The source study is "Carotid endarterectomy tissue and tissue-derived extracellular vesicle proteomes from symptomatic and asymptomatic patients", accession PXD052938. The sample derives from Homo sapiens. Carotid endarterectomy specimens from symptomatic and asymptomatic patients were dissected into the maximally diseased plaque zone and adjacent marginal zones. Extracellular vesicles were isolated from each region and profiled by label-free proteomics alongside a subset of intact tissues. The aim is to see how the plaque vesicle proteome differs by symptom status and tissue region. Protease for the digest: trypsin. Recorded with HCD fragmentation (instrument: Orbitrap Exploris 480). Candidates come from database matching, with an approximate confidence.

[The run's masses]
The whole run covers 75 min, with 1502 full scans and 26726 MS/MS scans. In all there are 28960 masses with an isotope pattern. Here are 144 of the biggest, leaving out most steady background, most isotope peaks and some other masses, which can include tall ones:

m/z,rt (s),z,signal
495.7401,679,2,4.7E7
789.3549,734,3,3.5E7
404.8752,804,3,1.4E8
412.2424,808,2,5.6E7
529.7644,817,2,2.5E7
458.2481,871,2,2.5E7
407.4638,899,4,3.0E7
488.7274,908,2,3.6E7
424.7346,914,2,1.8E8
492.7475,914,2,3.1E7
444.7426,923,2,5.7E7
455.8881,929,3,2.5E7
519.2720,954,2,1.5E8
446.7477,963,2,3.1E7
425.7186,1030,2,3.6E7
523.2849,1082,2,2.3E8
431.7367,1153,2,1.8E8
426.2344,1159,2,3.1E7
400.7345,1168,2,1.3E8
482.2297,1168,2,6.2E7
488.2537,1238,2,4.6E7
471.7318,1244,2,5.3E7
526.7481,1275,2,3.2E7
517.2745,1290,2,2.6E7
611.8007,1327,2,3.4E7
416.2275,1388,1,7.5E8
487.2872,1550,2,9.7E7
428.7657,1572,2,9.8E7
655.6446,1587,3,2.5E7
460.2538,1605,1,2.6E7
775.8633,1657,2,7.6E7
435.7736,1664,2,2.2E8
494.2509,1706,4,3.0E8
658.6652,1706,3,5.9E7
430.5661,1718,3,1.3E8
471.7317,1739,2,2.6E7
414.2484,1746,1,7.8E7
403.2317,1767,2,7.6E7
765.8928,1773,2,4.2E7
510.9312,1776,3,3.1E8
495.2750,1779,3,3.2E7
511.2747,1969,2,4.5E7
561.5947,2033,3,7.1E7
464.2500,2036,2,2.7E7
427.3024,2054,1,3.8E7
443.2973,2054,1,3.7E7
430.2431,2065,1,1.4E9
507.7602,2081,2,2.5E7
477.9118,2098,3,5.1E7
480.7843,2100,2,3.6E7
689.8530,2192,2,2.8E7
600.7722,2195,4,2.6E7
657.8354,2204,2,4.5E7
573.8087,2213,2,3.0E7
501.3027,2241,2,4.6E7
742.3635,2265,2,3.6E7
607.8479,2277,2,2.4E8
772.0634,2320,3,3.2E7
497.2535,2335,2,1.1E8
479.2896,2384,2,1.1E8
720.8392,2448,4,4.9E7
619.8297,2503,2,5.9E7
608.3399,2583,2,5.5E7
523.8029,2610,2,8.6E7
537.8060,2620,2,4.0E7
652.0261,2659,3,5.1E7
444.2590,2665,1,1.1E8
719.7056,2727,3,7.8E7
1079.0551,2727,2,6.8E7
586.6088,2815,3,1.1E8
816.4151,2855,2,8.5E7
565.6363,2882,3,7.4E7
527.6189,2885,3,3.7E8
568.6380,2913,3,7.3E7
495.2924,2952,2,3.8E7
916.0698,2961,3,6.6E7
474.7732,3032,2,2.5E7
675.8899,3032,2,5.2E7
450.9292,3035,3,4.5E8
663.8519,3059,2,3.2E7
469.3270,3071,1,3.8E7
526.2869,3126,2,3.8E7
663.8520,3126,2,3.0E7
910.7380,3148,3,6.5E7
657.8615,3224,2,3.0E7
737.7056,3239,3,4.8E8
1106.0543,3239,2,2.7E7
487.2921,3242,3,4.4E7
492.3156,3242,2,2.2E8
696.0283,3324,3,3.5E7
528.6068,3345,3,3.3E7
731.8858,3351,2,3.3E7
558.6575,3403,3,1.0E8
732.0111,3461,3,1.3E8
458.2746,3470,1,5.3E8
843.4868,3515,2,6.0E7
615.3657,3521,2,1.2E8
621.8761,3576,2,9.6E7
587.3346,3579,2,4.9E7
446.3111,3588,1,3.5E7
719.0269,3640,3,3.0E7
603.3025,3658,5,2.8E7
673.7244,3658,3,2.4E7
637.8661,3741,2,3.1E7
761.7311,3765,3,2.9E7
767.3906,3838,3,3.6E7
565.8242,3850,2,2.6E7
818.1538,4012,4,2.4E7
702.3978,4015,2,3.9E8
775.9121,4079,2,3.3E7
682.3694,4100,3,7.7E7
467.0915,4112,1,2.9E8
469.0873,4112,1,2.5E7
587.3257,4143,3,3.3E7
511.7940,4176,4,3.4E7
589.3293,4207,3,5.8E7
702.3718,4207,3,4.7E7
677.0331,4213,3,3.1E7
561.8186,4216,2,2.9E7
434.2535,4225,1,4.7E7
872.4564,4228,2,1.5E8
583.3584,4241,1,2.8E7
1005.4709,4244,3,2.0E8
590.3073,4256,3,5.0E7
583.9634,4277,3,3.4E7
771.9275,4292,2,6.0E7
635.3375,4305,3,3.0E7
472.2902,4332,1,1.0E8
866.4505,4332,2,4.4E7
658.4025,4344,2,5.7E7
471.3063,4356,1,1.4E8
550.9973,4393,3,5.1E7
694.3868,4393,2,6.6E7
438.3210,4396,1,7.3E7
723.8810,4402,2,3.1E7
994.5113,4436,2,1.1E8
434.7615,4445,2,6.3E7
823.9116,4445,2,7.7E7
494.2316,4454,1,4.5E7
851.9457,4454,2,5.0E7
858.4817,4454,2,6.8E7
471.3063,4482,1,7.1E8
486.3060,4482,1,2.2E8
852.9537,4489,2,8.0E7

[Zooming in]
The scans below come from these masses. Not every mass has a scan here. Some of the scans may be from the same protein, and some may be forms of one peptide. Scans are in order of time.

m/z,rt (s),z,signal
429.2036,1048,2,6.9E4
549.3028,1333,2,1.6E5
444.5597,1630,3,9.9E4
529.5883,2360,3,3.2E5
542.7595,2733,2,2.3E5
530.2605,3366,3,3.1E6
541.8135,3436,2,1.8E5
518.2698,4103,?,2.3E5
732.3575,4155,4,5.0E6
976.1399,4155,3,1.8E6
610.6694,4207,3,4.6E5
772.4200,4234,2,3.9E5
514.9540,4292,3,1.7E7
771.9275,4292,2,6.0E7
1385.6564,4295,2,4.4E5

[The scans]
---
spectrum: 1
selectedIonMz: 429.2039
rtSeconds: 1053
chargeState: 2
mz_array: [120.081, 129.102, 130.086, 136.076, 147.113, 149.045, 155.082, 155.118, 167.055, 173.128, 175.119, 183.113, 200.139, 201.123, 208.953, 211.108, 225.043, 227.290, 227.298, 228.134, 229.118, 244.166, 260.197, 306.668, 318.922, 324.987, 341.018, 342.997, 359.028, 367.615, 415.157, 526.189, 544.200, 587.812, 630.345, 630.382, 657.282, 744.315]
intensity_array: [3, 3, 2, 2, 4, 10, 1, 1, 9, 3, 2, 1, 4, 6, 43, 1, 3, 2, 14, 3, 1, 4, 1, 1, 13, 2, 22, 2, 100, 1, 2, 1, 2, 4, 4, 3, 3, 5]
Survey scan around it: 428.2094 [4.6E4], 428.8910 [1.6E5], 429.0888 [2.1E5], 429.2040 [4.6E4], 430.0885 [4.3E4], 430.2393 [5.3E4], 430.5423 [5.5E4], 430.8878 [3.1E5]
Ranking:
* LSLEGDHS - 90%
Protein: Annexin A2 (ANXA2, P07355) (or a close relative)
Labelled peaks: b(2) 201.123; y(7) 744.315; y(6) 657.282; a(2) 173.128; y(5) 544.200; y(4) 415.157; b(2)-H2O 183.113; y(5)-H2O 526.189

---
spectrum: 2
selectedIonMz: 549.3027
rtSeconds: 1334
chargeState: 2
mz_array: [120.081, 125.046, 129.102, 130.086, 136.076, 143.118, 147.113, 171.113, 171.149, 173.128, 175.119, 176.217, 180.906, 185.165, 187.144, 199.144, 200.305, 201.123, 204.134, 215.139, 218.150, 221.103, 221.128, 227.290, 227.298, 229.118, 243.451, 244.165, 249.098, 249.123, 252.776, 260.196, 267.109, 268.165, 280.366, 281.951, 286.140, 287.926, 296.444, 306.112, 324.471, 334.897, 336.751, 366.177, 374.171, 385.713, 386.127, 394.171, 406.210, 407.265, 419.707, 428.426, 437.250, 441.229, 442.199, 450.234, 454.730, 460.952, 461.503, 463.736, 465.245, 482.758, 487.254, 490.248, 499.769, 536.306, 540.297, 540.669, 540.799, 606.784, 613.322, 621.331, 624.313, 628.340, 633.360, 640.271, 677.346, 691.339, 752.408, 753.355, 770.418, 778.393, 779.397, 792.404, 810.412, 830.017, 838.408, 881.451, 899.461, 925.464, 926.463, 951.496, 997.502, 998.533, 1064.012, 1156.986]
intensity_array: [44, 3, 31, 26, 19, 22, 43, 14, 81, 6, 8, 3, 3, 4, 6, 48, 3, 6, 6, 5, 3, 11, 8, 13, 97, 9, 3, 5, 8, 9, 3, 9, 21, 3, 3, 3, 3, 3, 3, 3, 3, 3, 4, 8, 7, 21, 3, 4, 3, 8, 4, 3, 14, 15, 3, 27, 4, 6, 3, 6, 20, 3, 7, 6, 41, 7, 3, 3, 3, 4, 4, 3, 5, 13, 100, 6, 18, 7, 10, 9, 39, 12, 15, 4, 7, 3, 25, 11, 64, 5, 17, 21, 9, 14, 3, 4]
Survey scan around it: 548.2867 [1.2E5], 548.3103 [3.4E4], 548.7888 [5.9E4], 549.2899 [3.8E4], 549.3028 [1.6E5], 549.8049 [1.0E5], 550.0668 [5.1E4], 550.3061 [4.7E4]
Ranking:
* VVEHPEFLK - 99%
Protein: Gelsolin (GSN, P06396)
Labelled peaks: y(5) 633.360; a(2) 171.149; y(7) 899.461; b(2) 199.144; Imm-F 120.081; y(1) 147.113; y(8)²⁺ 499.769; y(6) 770.418; y(1)-H2O 129.102; y(7)²⁺ 450.234; y(1)-NH3 130.086; b(7) 838.408; b(8) 951.496; y(6)²⁺ 385.713; int. EH 267.109; b(4) 465.245; y(7)-H2O²⁺ 441.229; a(4) 437.250; y(8) 998.533; y(7)-H2O 881.451; y(6)-H2O 752.408; y(2) 260.196; int. VE 229.118; y(3) 407.265; int. VEH 366.177; int. EH-H2O 249.098; y(4) 536.306; int. PEFL 487.254; a(7) 810.412; int. PEF 374.171; b(6) 691.339; int. VE-CO 201.123; b(7)²⁺ 419.707; p-H2O²⁺ isotope 540.799; p-H2O²⁺ 540.297

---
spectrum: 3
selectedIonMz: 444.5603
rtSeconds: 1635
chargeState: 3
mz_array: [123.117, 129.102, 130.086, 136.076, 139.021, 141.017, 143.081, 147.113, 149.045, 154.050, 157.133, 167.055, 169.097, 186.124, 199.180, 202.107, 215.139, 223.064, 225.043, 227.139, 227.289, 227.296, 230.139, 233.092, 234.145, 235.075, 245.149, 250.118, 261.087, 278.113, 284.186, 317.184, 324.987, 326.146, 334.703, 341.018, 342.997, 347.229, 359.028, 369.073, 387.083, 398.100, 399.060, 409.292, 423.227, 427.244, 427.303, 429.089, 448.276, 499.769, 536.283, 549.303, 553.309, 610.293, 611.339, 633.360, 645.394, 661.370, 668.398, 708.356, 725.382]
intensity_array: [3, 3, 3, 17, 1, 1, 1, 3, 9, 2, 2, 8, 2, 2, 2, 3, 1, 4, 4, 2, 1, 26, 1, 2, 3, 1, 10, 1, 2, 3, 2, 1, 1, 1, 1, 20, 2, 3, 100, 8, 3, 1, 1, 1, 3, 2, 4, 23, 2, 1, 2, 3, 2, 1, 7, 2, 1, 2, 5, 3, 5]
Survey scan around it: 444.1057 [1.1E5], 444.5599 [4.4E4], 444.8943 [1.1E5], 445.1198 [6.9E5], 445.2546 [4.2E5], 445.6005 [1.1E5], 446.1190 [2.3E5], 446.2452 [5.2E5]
Ranking:
* SM(ox)VVEHPEFLK - 40%
Protein: Gelsolin (GSN, P06396), if the peptide is right
Labelled peaks: y(1) 147.113; p-CH4SO³⁺ 423.227; y(1)-H2O 129.102; y(1)-NH3 130.086; y(9)²⁺ 549.303; y(5) 633.360; y(5)²⁺ 317.184; y(8)²⁺ 499.769; b(2) 235.075

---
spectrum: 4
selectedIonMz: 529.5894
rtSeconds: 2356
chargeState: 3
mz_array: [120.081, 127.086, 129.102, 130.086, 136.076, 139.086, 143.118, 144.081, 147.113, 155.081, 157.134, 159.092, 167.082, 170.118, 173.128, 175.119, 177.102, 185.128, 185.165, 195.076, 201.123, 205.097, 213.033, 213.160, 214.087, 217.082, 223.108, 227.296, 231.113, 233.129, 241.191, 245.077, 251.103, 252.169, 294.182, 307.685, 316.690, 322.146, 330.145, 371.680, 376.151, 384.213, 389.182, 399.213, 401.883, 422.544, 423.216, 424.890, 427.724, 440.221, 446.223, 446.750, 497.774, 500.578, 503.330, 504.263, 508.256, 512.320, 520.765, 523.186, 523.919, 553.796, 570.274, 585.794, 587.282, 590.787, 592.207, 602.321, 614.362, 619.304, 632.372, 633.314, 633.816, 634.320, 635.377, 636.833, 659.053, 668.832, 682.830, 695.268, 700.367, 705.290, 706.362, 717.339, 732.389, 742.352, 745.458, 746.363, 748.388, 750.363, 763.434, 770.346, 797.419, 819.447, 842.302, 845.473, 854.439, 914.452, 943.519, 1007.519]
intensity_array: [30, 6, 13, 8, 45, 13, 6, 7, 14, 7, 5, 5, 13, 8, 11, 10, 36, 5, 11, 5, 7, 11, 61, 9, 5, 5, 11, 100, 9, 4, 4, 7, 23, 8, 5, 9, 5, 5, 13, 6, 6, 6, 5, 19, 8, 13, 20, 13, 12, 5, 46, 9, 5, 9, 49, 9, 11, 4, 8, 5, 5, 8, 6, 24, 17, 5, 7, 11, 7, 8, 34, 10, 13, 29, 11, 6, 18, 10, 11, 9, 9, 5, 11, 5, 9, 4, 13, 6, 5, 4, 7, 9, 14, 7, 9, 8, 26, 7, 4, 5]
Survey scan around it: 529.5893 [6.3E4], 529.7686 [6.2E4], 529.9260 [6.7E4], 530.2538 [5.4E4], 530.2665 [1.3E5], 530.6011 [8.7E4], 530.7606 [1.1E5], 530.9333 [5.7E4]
Ranking:
* SYS(-h2o)PYDM(ox)LESIRK - 90%
Protein: Annexin A2 (ANXA2, P07355) (or a close relative)
Labelled peaks: y(4) 503.330; y(11)³⁺ 446.223; Imm-Y 136.076; y(5) 632.372; y(10)²⁺ 634.320; y(9)²⁺ 585.794; b(2) 251.103; y(10)³⁺ 423.216; y(1) 147.113; int. YS(-h2o)P 330.145; y(6) 745.458; y(1)-H2O 129.102; a(2) 223.108; y(10)-CH4SO²⁺ 602.321; p-CH4SO³⁺ 508.256; y(11)²⁺ 668.832; b(6) 695.268; y(7)²⁺ 446.750; y(12)³⁺ 500.578; y(5)-H2O²⁺ 307.685; y(8)²⁺ 504.263; b(7) 842.302; y(1)-NH3 130.086; y(4)²⁺ 252.169; y(9)-CH4SO²⁺ 553.796; y(5)-H2O 614.362; int. PYD 376.151; y(11)-CH4SO²⁺ 636.833; y(8) 1007.519; y(5)²⁺ 316.690; int. PYDM(ox) 523.186; y(12)²⁺ 750.363; y(8)-CH4SO 943.519

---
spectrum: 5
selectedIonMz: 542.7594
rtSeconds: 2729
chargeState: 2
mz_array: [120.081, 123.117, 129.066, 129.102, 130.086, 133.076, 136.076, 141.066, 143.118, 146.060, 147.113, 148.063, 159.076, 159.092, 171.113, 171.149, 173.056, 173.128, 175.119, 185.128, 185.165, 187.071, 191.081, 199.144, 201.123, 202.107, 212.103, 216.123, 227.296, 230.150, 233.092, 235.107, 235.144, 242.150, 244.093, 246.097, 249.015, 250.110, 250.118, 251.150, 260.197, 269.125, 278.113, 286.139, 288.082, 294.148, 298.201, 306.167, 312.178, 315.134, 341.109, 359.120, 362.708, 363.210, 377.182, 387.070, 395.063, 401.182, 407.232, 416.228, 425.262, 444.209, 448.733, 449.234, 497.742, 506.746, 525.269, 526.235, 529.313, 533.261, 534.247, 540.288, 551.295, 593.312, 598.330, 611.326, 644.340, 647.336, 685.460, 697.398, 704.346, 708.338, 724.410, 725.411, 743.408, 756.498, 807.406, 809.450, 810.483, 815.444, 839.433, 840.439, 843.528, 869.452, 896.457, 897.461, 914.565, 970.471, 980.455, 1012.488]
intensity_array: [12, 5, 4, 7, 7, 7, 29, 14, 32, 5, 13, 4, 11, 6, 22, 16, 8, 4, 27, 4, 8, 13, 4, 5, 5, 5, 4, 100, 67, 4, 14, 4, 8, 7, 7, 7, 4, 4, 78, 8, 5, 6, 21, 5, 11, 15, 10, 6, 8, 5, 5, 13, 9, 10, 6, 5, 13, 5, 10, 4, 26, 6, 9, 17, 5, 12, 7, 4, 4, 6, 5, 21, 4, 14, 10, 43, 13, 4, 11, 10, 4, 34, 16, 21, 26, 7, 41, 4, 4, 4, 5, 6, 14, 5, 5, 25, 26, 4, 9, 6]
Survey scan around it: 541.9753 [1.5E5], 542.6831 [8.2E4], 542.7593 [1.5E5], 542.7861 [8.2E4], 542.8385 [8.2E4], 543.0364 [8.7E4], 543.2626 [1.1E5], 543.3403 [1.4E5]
Ranking:
* NYVDWIM(ox)K - 99%
Protein: Complement C1s subcomponent (C1S, P09871)
Labelled peaks: a(2) 250.118; y(6) 807.406; y(5) 708.338; Imm-Y 136.076; y(6)-CH4SO 743.408; b(2) 278.113; y(2) 294.148; y(4) 593.312; y(5)-CH4SO 644.340; y(1) 147.113; y(3) 407.232; y(1)-NH3 130.086; y(1)-H2O 129.102; Imm-W 159.092; b(3) 377.182; int. VDW 401.182; p-NH3²⁺ 534.247; y(7) 970.471; y(2)-CH4SO 230.150; y(4)-CH4SO 529.313
Likely also present: AVASAAAALVLK (2+), giving b(2) 171.113; b(3) 242.150; y(2) 260.197; y(7) 685.460; y(8) 756.498; y(9) 843.528; y(10) 914.565

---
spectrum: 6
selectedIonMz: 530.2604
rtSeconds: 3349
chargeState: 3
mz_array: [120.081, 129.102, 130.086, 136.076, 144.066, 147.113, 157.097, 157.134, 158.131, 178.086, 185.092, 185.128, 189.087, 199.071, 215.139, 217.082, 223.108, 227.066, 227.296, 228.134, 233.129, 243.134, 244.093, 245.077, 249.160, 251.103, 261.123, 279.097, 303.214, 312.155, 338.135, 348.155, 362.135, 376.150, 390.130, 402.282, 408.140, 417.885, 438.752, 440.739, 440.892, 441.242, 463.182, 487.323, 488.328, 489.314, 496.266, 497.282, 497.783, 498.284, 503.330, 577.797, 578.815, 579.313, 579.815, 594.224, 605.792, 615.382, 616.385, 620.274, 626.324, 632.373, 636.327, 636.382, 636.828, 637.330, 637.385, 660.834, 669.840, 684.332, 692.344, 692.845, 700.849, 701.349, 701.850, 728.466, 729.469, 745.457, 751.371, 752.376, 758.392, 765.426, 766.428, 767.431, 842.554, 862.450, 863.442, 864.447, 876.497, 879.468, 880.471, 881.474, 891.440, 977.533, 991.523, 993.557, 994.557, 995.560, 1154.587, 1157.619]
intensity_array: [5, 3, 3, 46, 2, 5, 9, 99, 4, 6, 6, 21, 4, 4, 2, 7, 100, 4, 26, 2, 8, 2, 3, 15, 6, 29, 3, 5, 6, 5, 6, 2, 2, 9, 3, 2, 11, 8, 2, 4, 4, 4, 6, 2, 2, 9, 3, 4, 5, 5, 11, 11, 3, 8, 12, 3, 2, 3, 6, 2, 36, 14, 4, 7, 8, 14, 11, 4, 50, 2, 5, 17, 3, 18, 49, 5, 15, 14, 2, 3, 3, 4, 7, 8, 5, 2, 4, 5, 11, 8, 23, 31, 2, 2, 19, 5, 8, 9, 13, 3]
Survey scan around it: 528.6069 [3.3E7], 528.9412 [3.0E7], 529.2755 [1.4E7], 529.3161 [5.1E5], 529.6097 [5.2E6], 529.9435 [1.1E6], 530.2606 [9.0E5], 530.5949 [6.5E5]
Against scan 4, this peptide measures about 2.01 Da heavier. Recurring here: scan 4's b(2), y(1), y(4), y(5) and y(6). Moved by the same mass, divided by the ion's charge: scan 4's y(11)²⁺ to 669.840, y(12)²⁺ to 751.371.
Ranking:
* SYSPYDMLESIRK - 99%
Protein: Annexin A2 (ANXA2, P07355) (or a close relative)
Labelled peaks: a(2) 223.108; y(11)²⁺ 669.840; Imm-Y 136.076; y(10)²⁺ 626.324; b(2) 251.103; y(8) 991.523; y(5) 632.373; y(6) 745.457; y(9) 1154.587; y(4) 503.330; y(7) 876.497; y(9)²⁺ 577.797; int. PYD 376.150; y(10)³⁺ 417.885; int. SPYD 463.182; y(2) 303.214; b(3) 338.135; y(1) 147.113; y(11)-H2O²⁺ 660.834; y(8)²⁺ 496.266; y(1)-H2O 129.102; y(1)-NH3 130.086; y(7)²⁺ 438.752; int. YSP 348.155; y(12)²⁺ 751.371; int. PYDML 620.274

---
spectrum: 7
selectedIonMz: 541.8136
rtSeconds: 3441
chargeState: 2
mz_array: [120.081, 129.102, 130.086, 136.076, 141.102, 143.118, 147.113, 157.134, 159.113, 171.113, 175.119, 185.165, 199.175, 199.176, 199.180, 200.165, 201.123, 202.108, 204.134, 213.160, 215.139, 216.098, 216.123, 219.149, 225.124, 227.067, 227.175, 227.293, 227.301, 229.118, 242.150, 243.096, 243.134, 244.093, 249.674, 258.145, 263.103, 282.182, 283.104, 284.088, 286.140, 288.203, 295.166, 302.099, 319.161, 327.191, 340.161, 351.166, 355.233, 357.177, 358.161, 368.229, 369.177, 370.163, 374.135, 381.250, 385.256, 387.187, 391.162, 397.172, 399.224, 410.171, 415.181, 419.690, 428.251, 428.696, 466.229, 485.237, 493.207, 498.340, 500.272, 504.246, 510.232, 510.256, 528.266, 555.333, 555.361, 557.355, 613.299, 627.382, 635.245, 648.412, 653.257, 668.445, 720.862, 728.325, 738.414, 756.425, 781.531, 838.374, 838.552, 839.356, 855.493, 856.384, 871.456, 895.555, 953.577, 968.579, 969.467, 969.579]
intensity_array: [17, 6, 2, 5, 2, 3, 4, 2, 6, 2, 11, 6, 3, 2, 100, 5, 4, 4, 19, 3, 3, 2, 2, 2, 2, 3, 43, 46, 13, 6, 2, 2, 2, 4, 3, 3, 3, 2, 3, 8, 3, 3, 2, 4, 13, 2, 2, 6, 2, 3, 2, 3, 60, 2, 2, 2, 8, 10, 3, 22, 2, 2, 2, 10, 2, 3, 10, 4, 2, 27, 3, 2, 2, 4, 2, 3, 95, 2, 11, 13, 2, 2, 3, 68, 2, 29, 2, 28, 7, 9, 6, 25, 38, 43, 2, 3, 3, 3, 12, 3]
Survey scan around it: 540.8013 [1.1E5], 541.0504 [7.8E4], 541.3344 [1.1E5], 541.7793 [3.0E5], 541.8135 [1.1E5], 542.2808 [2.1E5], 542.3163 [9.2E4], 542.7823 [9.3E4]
Ranking:
* EDGILGPIIR - 95%
Protein: Coagulation factor V (F5, P12259)
Labelled peaks: y(5) 555.361; y(6) 668.445; y(4) 498.340; b(4)-H2O 397.172; y(1) 175.119; a(4) 387.187; b(3)-H2O 284.088; y(7) 781.531; y(8) 838.552; b(5)-H2O 510.256; b(3) 302.099; y(9) 953.577; a(5) 500.272; y(2) 288.203; int. DGI 286.140; b(2)-H2O 227.067; b(4) 415.181; int. DGIL 399.224; int. ILGP 381.250; b(5) 528.266

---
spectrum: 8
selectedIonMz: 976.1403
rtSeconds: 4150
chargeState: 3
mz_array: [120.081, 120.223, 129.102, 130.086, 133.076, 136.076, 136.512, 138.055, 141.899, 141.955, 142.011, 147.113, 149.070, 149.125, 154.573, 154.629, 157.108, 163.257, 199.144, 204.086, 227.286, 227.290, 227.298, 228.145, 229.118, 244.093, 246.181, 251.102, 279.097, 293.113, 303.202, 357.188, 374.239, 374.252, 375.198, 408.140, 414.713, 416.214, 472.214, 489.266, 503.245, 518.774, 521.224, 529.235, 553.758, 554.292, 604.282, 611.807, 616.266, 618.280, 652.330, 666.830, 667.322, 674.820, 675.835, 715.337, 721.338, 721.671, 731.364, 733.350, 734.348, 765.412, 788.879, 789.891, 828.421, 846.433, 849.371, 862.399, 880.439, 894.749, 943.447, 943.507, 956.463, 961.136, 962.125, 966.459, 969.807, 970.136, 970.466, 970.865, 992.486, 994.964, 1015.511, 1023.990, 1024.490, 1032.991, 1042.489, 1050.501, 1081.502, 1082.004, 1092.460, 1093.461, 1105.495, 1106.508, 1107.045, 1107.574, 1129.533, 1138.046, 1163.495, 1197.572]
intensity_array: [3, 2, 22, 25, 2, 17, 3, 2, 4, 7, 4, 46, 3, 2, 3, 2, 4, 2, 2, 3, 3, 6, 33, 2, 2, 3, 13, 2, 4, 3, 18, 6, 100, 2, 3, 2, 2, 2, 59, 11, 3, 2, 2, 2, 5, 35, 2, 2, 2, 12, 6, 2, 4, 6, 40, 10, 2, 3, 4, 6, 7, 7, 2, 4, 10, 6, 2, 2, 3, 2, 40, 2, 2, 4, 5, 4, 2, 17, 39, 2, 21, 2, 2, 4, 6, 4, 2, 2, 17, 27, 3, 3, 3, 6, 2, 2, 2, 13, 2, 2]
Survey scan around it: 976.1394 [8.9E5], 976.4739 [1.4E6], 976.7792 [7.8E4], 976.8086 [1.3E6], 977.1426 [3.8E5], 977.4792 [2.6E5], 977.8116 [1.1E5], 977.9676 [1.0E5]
Ranking:
* RAEDGSVIDYELIDQDARDLYDAGVK - 99%
Protein: Annexin A2 (ANXA2, P07355)
Labelled peaks: y(4) 374.239; b(4) 472.214; y(1) 147.113; y(12)²⁺ 675.835; b(9) 943.447; p-NH3³⁺ 970.466; y(10)²⁺ 554.292; b(19)²⁺ isotope 1082.004; y(1)-NH3 130.086; y(1)-H2O 129.102; y(17)²⁺ 992.486; y(3) 303.202; b(19)²⁺ 1081.502; p-H2O³⁺ 970.136; Imm-Y 136.076; b(20)²⁺ 1138.046; y(2) 246.181; b(11)²⁺ 618.280; y(5) 489.266; b(7) 715.337; b(8) 828.421; y(7) 765.412; b(18)²⁺ isotope 1024.490; b(10) 1106.508; y(6) 652.330; y(15)²⁺ 846.433; b(3) 357.188; b(12)²⁺ 674.820; y(13)²⁺ 733.350; b(10)²⁺ 553.758; y(14)²⁺ 789.891; y(12)-NH3²⁺ 667.322; b(18)²⁺ 1023.990; b(13)²⁺ 731.364; int. DY 279.097; int. DQ 244.093; y(8) 880.439; int. YE 293.113; int. DYE 408.140; b(8)²⁺ 414.713; y(10) 1107.574; int. ID 229.118; b(2) 228.145; b(20)-NH3²⁺ 1129.533; b(5) 529.235; b(14)²⁺ 788.879; b(6) 616.266; int. IDYE 521.224; int. DY-CO 251.102; y(11)²⁺ 611.807; y(12)-H2O²⁺ 666.830; y(9)²⁺ 518.774

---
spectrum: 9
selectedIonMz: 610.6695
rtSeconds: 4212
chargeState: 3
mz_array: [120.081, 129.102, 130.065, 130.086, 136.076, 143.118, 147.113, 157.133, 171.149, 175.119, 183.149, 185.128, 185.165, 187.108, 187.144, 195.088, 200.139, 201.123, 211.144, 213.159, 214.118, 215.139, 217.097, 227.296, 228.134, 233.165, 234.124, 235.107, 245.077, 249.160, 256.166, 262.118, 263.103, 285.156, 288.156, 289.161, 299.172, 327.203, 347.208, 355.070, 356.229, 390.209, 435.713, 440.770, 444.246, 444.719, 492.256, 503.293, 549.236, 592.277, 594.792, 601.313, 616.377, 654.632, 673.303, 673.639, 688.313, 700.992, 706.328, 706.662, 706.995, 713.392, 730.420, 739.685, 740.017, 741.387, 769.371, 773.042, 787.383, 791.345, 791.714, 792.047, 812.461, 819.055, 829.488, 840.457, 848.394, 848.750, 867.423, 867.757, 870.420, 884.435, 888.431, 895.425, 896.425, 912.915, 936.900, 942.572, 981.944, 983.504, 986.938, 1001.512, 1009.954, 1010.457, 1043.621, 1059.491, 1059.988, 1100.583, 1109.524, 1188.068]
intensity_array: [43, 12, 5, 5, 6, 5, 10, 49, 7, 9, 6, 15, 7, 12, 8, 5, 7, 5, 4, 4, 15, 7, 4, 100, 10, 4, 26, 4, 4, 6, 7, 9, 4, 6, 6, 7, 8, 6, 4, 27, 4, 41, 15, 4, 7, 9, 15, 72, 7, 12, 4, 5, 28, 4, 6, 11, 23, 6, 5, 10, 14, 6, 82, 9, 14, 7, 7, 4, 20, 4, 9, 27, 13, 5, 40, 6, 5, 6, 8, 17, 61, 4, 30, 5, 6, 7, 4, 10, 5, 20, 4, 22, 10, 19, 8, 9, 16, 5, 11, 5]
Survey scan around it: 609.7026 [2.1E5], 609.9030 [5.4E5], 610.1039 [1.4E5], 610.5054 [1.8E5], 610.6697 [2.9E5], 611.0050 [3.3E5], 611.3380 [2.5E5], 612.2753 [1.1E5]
Ranking:
* TK(cm)GVDEVTIVNILTNR - 75%
Protein: Annexin A2 (ANXA2, P07355), if the peptide is right
Labelled peaks: y(6) 730.420; y(4) 503.293; b(8)-H2O 870.420; y(3) 390.209; y(7) 829.488; b(8) 888.431; y(5) 616.377; b(6) 688.313; b(9) 1001.512; b(9)-H2O 983.504; b(7) 787.383; b(8)-H2O²⁺ 435.713; int. VN 214.118; b(9)-H2O²⁺ 492.256; y(7)-NH3 812.461; y(8) 942.572; int. NI 228.134; b(8)²⁺ 444.719; y(1) 175.119; int. TI-CO 187.144; y(9) 1043.621; int. TI 215.139; int. NI-CO 200.139; y(2) 289.161; b(4) 444.246; int. IV-CO 185.165; b(7)-H2O 769.371; b(2) 288.156; int. IVN 327.203; y(6)-NH3 713.392; b(10) 1100.583; int. VT 201.123; int. DE 245.077; int. IV 213.159

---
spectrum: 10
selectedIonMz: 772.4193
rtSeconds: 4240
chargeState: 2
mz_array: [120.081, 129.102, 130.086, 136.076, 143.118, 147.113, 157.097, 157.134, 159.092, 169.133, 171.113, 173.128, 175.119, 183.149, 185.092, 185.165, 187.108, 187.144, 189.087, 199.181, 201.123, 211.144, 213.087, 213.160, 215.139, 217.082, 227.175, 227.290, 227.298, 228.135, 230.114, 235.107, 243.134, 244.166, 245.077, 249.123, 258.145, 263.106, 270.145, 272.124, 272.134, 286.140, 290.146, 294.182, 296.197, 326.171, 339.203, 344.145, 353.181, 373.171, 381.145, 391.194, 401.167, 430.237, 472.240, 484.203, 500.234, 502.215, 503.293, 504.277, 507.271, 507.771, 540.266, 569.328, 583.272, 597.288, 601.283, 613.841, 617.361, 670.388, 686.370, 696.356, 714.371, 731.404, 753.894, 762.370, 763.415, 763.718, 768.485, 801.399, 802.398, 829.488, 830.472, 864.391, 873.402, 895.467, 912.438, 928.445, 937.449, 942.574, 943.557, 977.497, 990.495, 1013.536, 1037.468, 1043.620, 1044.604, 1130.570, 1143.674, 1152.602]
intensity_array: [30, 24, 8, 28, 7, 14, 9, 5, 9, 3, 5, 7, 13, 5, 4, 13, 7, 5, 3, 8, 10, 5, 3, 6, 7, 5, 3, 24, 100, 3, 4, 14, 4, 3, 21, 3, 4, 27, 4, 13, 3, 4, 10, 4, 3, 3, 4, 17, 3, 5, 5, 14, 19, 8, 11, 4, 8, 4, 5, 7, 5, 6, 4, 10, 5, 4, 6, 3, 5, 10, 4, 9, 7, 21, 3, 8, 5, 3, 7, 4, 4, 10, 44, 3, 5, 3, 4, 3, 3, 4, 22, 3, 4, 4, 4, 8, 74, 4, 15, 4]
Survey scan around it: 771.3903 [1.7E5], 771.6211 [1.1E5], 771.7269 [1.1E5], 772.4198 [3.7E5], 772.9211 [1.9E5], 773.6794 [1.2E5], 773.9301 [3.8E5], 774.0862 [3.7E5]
Ranking:
* GVDEVTIVNILTN(deam)R - 99%
Protein: Annexin A2 (ANXA2, P07355)
Labelled peaks: y(9) 1044.604; y(7) 830.472; a(2) 129.102; y(8) 943.557; y(6) 731.404; b(4) 401.167; int. VDE 344.145; y(10) 1143.674; y(3) 391.194; b(3) 272.124; y(1) 175.119; a(5) 472.240; y(2) 290.146; b(2) 157.097; b(7)-H2O 696.356; b(5) 500.234; y(4) 504.277; b(7) 714.371; b(6) 601.283; p-H2O²⁺ 763.415; y(5) 617.361; a(4) 373.171; b(6)-H2O 583.272; a(7) 686.370; y(2)-H2O 272.134

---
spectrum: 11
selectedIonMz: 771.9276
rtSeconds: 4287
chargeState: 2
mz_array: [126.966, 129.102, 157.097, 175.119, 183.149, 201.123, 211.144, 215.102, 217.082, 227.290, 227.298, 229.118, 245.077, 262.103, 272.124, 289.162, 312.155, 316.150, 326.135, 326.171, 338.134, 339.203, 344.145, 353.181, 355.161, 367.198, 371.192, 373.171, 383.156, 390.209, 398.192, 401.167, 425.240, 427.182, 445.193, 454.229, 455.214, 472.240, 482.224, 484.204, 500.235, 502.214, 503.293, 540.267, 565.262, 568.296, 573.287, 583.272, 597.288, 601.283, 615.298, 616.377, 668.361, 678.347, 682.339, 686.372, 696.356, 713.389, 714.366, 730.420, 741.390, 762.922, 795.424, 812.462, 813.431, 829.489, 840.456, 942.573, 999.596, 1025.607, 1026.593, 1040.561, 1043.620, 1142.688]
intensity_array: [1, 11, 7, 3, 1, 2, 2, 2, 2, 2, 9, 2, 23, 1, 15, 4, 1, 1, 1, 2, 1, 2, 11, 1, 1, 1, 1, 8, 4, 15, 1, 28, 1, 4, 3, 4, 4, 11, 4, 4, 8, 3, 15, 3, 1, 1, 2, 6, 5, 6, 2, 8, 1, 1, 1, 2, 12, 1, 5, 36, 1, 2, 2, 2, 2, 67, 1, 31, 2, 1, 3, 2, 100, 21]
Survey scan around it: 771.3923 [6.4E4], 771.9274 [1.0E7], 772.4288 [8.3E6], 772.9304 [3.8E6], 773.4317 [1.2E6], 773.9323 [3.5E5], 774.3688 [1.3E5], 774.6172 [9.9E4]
Compared with scan 10, this peptide measures about 0.98 Da lighter. The peaks in common include scan 10's b(2), b(3), b(4), b(5), b(6), b(7) and y(1). Shifted by that mass: scan 10's y(2) to 289.162, y(3) to 390.209, y(4) to 503.293, y(5) to 616.377, y(6) to 730.420.
Ranking:
* GVDEVTIVNILTNR - 99%
Protein: Annexin A2 (ANXA2, P07355)
Labelled peaks: y(9) 1043.620; y(7) 829.489; y(6) 730.420; y(8) 942.573; b(4) 401.167; int. DE 245.077; y(10) 1142.688; y(3) 390.209; b(3) 272.124; y(4) 503.293; b(7)-H2O 696.356; int. VDE 344.145; a(5) 472.240; a(2) 129.102; a(4) 373.171; b(5) 500.235; y(5) 616.377; b(2) 157.097; b(6) 601.283; b(6)-H2O 583.272; b(7) 714.366; y(2) 289.162; b(4)-H2O 383.156; b(5)-H2O 482.224; y(1) 175.119; y(9)-NH3 1026.593; int. DEVT 445.193; p-H2O²⁺ 762.922; int. VT 201.123; b(8)-H2O 795.424; b(10) 1040.561; int. DE-CO 217.082; a(6) 573.287; y(7)-NH3 812.462; a(7) 686.372; b(8) 813.431; int. VD 215.102; int. EV 229.118; y(9)-H2O 1025.607; int. VDE-H2O 326.135; y(6)-NH3 713.389

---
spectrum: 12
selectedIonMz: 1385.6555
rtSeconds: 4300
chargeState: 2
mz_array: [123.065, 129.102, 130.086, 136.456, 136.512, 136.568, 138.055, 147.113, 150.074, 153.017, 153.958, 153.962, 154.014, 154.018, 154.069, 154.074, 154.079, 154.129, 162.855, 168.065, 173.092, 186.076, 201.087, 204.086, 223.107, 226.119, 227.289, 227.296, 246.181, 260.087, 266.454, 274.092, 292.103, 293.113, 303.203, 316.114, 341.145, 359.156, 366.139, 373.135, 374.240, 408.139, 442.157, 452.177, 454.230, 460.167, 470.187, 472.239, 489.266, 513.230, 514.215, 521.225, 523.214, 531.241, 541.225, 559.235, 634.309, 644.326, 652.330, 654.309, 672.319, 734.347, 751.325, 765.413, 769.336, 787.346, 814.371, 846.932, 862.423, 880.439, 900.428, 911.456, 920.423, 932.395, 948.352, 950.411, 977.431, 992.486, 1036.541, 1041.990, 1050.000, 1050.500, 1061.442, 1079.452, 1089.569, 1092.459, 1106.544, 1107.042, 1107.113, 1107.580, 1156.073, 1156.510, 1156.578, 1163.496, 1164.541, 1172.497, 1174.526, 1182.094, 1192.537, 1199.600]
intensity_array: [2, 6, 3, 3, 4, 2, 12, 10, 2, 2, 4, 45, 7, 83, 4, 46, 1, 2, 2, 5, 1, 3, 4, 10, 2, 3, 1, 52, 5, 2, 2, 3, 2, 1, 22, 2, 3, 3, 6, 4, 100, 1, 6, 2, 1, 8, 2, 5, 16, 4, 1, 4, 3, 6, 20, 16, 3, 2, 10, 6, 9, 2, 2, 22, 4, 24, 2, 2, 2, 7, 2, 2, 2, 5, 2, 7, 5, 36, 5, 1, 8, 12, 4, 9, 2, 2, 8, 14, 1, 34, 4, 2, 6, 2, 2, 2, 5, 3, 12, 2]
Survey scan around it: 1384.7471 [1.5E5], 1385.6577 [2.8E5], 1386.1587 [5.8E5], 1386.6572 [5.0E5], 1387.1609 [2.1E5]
Against scan 8, the neutral mass is about 156.10 Da lighter. Recurring here: that scan's y(3), y(4), y(5), y(6), y(7), y(8), y(10) and y(17)²⁺. Moved by the same mass: scan 8's b(3) to 201.087 (b(2) here), b(4) to 316.114 (b(3) here), b(5) to 373.135 (b(4) here), b(6) to 460.167 (b(5) here), b(7) to 559.235 (b(6) here).
Ranking:
* AEDGSVIDYELIDQDARDLYDAGVK - 99%
Protein: Annexin A2 (ANXA2, P07355)
Labelled peaks: y(4) 374.240; y(17)²⁺ 992.486; y(10) 1107.580; b(8) 787.346; y(7) 765.413; y(3) 303.203; b(6)-H2O 541.225; y(5) 489.266; b(6) 559.235; y(19)²⁺ isotope 1107.042; b(11) 1192.537; y(18)²⁺ isotope 1050.500; y(1) 147.113; y(6) 652.330; b(10) 1079.452; b(7) 672.319; y(19)²⁺ 1106.544; y(18)²⁺ 1050.000; b(5) 460.167; y(8) 880.439; b(9) 950.411; y(20)²⁺ isotope 1156.578; b(7)-H2O 654.309; a(6) 531.241; b(5)-H2O 442.157; y(1)-H2O 129.102; b(11)-H2O 1174.526; y(9) 1036.541; y(5)-NH3 472.239; b(9)-H2O 932.395; y(2) 246.181; b(10)-H2O 1061.442; y(20)²⁺ 1156.073; b(8)-H2O 769.336; int. IDYE 521.225; b(4) 373.135; b(2) 201.087; y(1)-NH3 130.086; int. DGSV 359.156; a(7) 644.326; a(11) 1164.541; y(10)-H2O 1089.569; int. DGS 260.087; b(3) 316.114; y(21)²⁺ 1199.600; y(8)-H2O 862.423; a(2) 173.092; int. YE 293.113; int. DYE 408.139

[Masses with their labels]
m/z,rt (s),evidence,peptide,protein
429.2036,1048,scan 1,LSLEGDHS,ANXA2 (or a close relative)
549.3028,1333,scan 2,VVEHPEFLK,GSN
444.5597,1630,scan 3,SM(ox)VVEHPEFLK (only a guess),"GSN, if the peptide is right"
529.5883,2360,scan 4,SYS(-h2o)PYDM(ox)LESIRK,ANXA2 (or a close relative)
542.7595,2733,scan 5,NYVDWIM(ox)K,C1S
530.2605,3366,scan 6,SYSPYDMLESIRK,ANXA2 (or a close relative)
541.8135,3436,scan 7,EDGILGPIIR,F5
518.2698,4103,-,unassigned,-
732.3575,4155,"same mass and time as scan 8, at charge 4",RAEDGSVIDYELIDQDARDLYDAGVK,ANXA2
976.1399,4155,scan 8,RAEDGSVIDYELIDQDARDLYDAGVK,ANXA2
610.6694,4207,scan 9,TK(cm)GVDEVTIVNILTNR (uncertain),"ANXA2, if the peptide is right"
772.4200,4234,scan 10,GVDEVTIVNILTN(deam)R,ANXA2
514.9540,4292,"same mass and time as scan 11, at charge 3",GVDEVTIVNILTNR,ANXA2
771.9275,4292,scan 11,GVDEVTIVNILTNR,ANXA2
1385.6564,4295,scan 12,AEDGSVIDYELIDQDARDLYDAGVK,ANXA2

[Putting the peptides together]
- Scans 1, 4, 6, 8, 10, 11 and 12: 5 peptides of Annexin A2 (ANXA2, P07355). These scans cover residues 11-18, 50-63, 179-204 and 234-246 of its 339 residues. 2 of the peptides could also come from a close relative. Scan 9 may belong here too.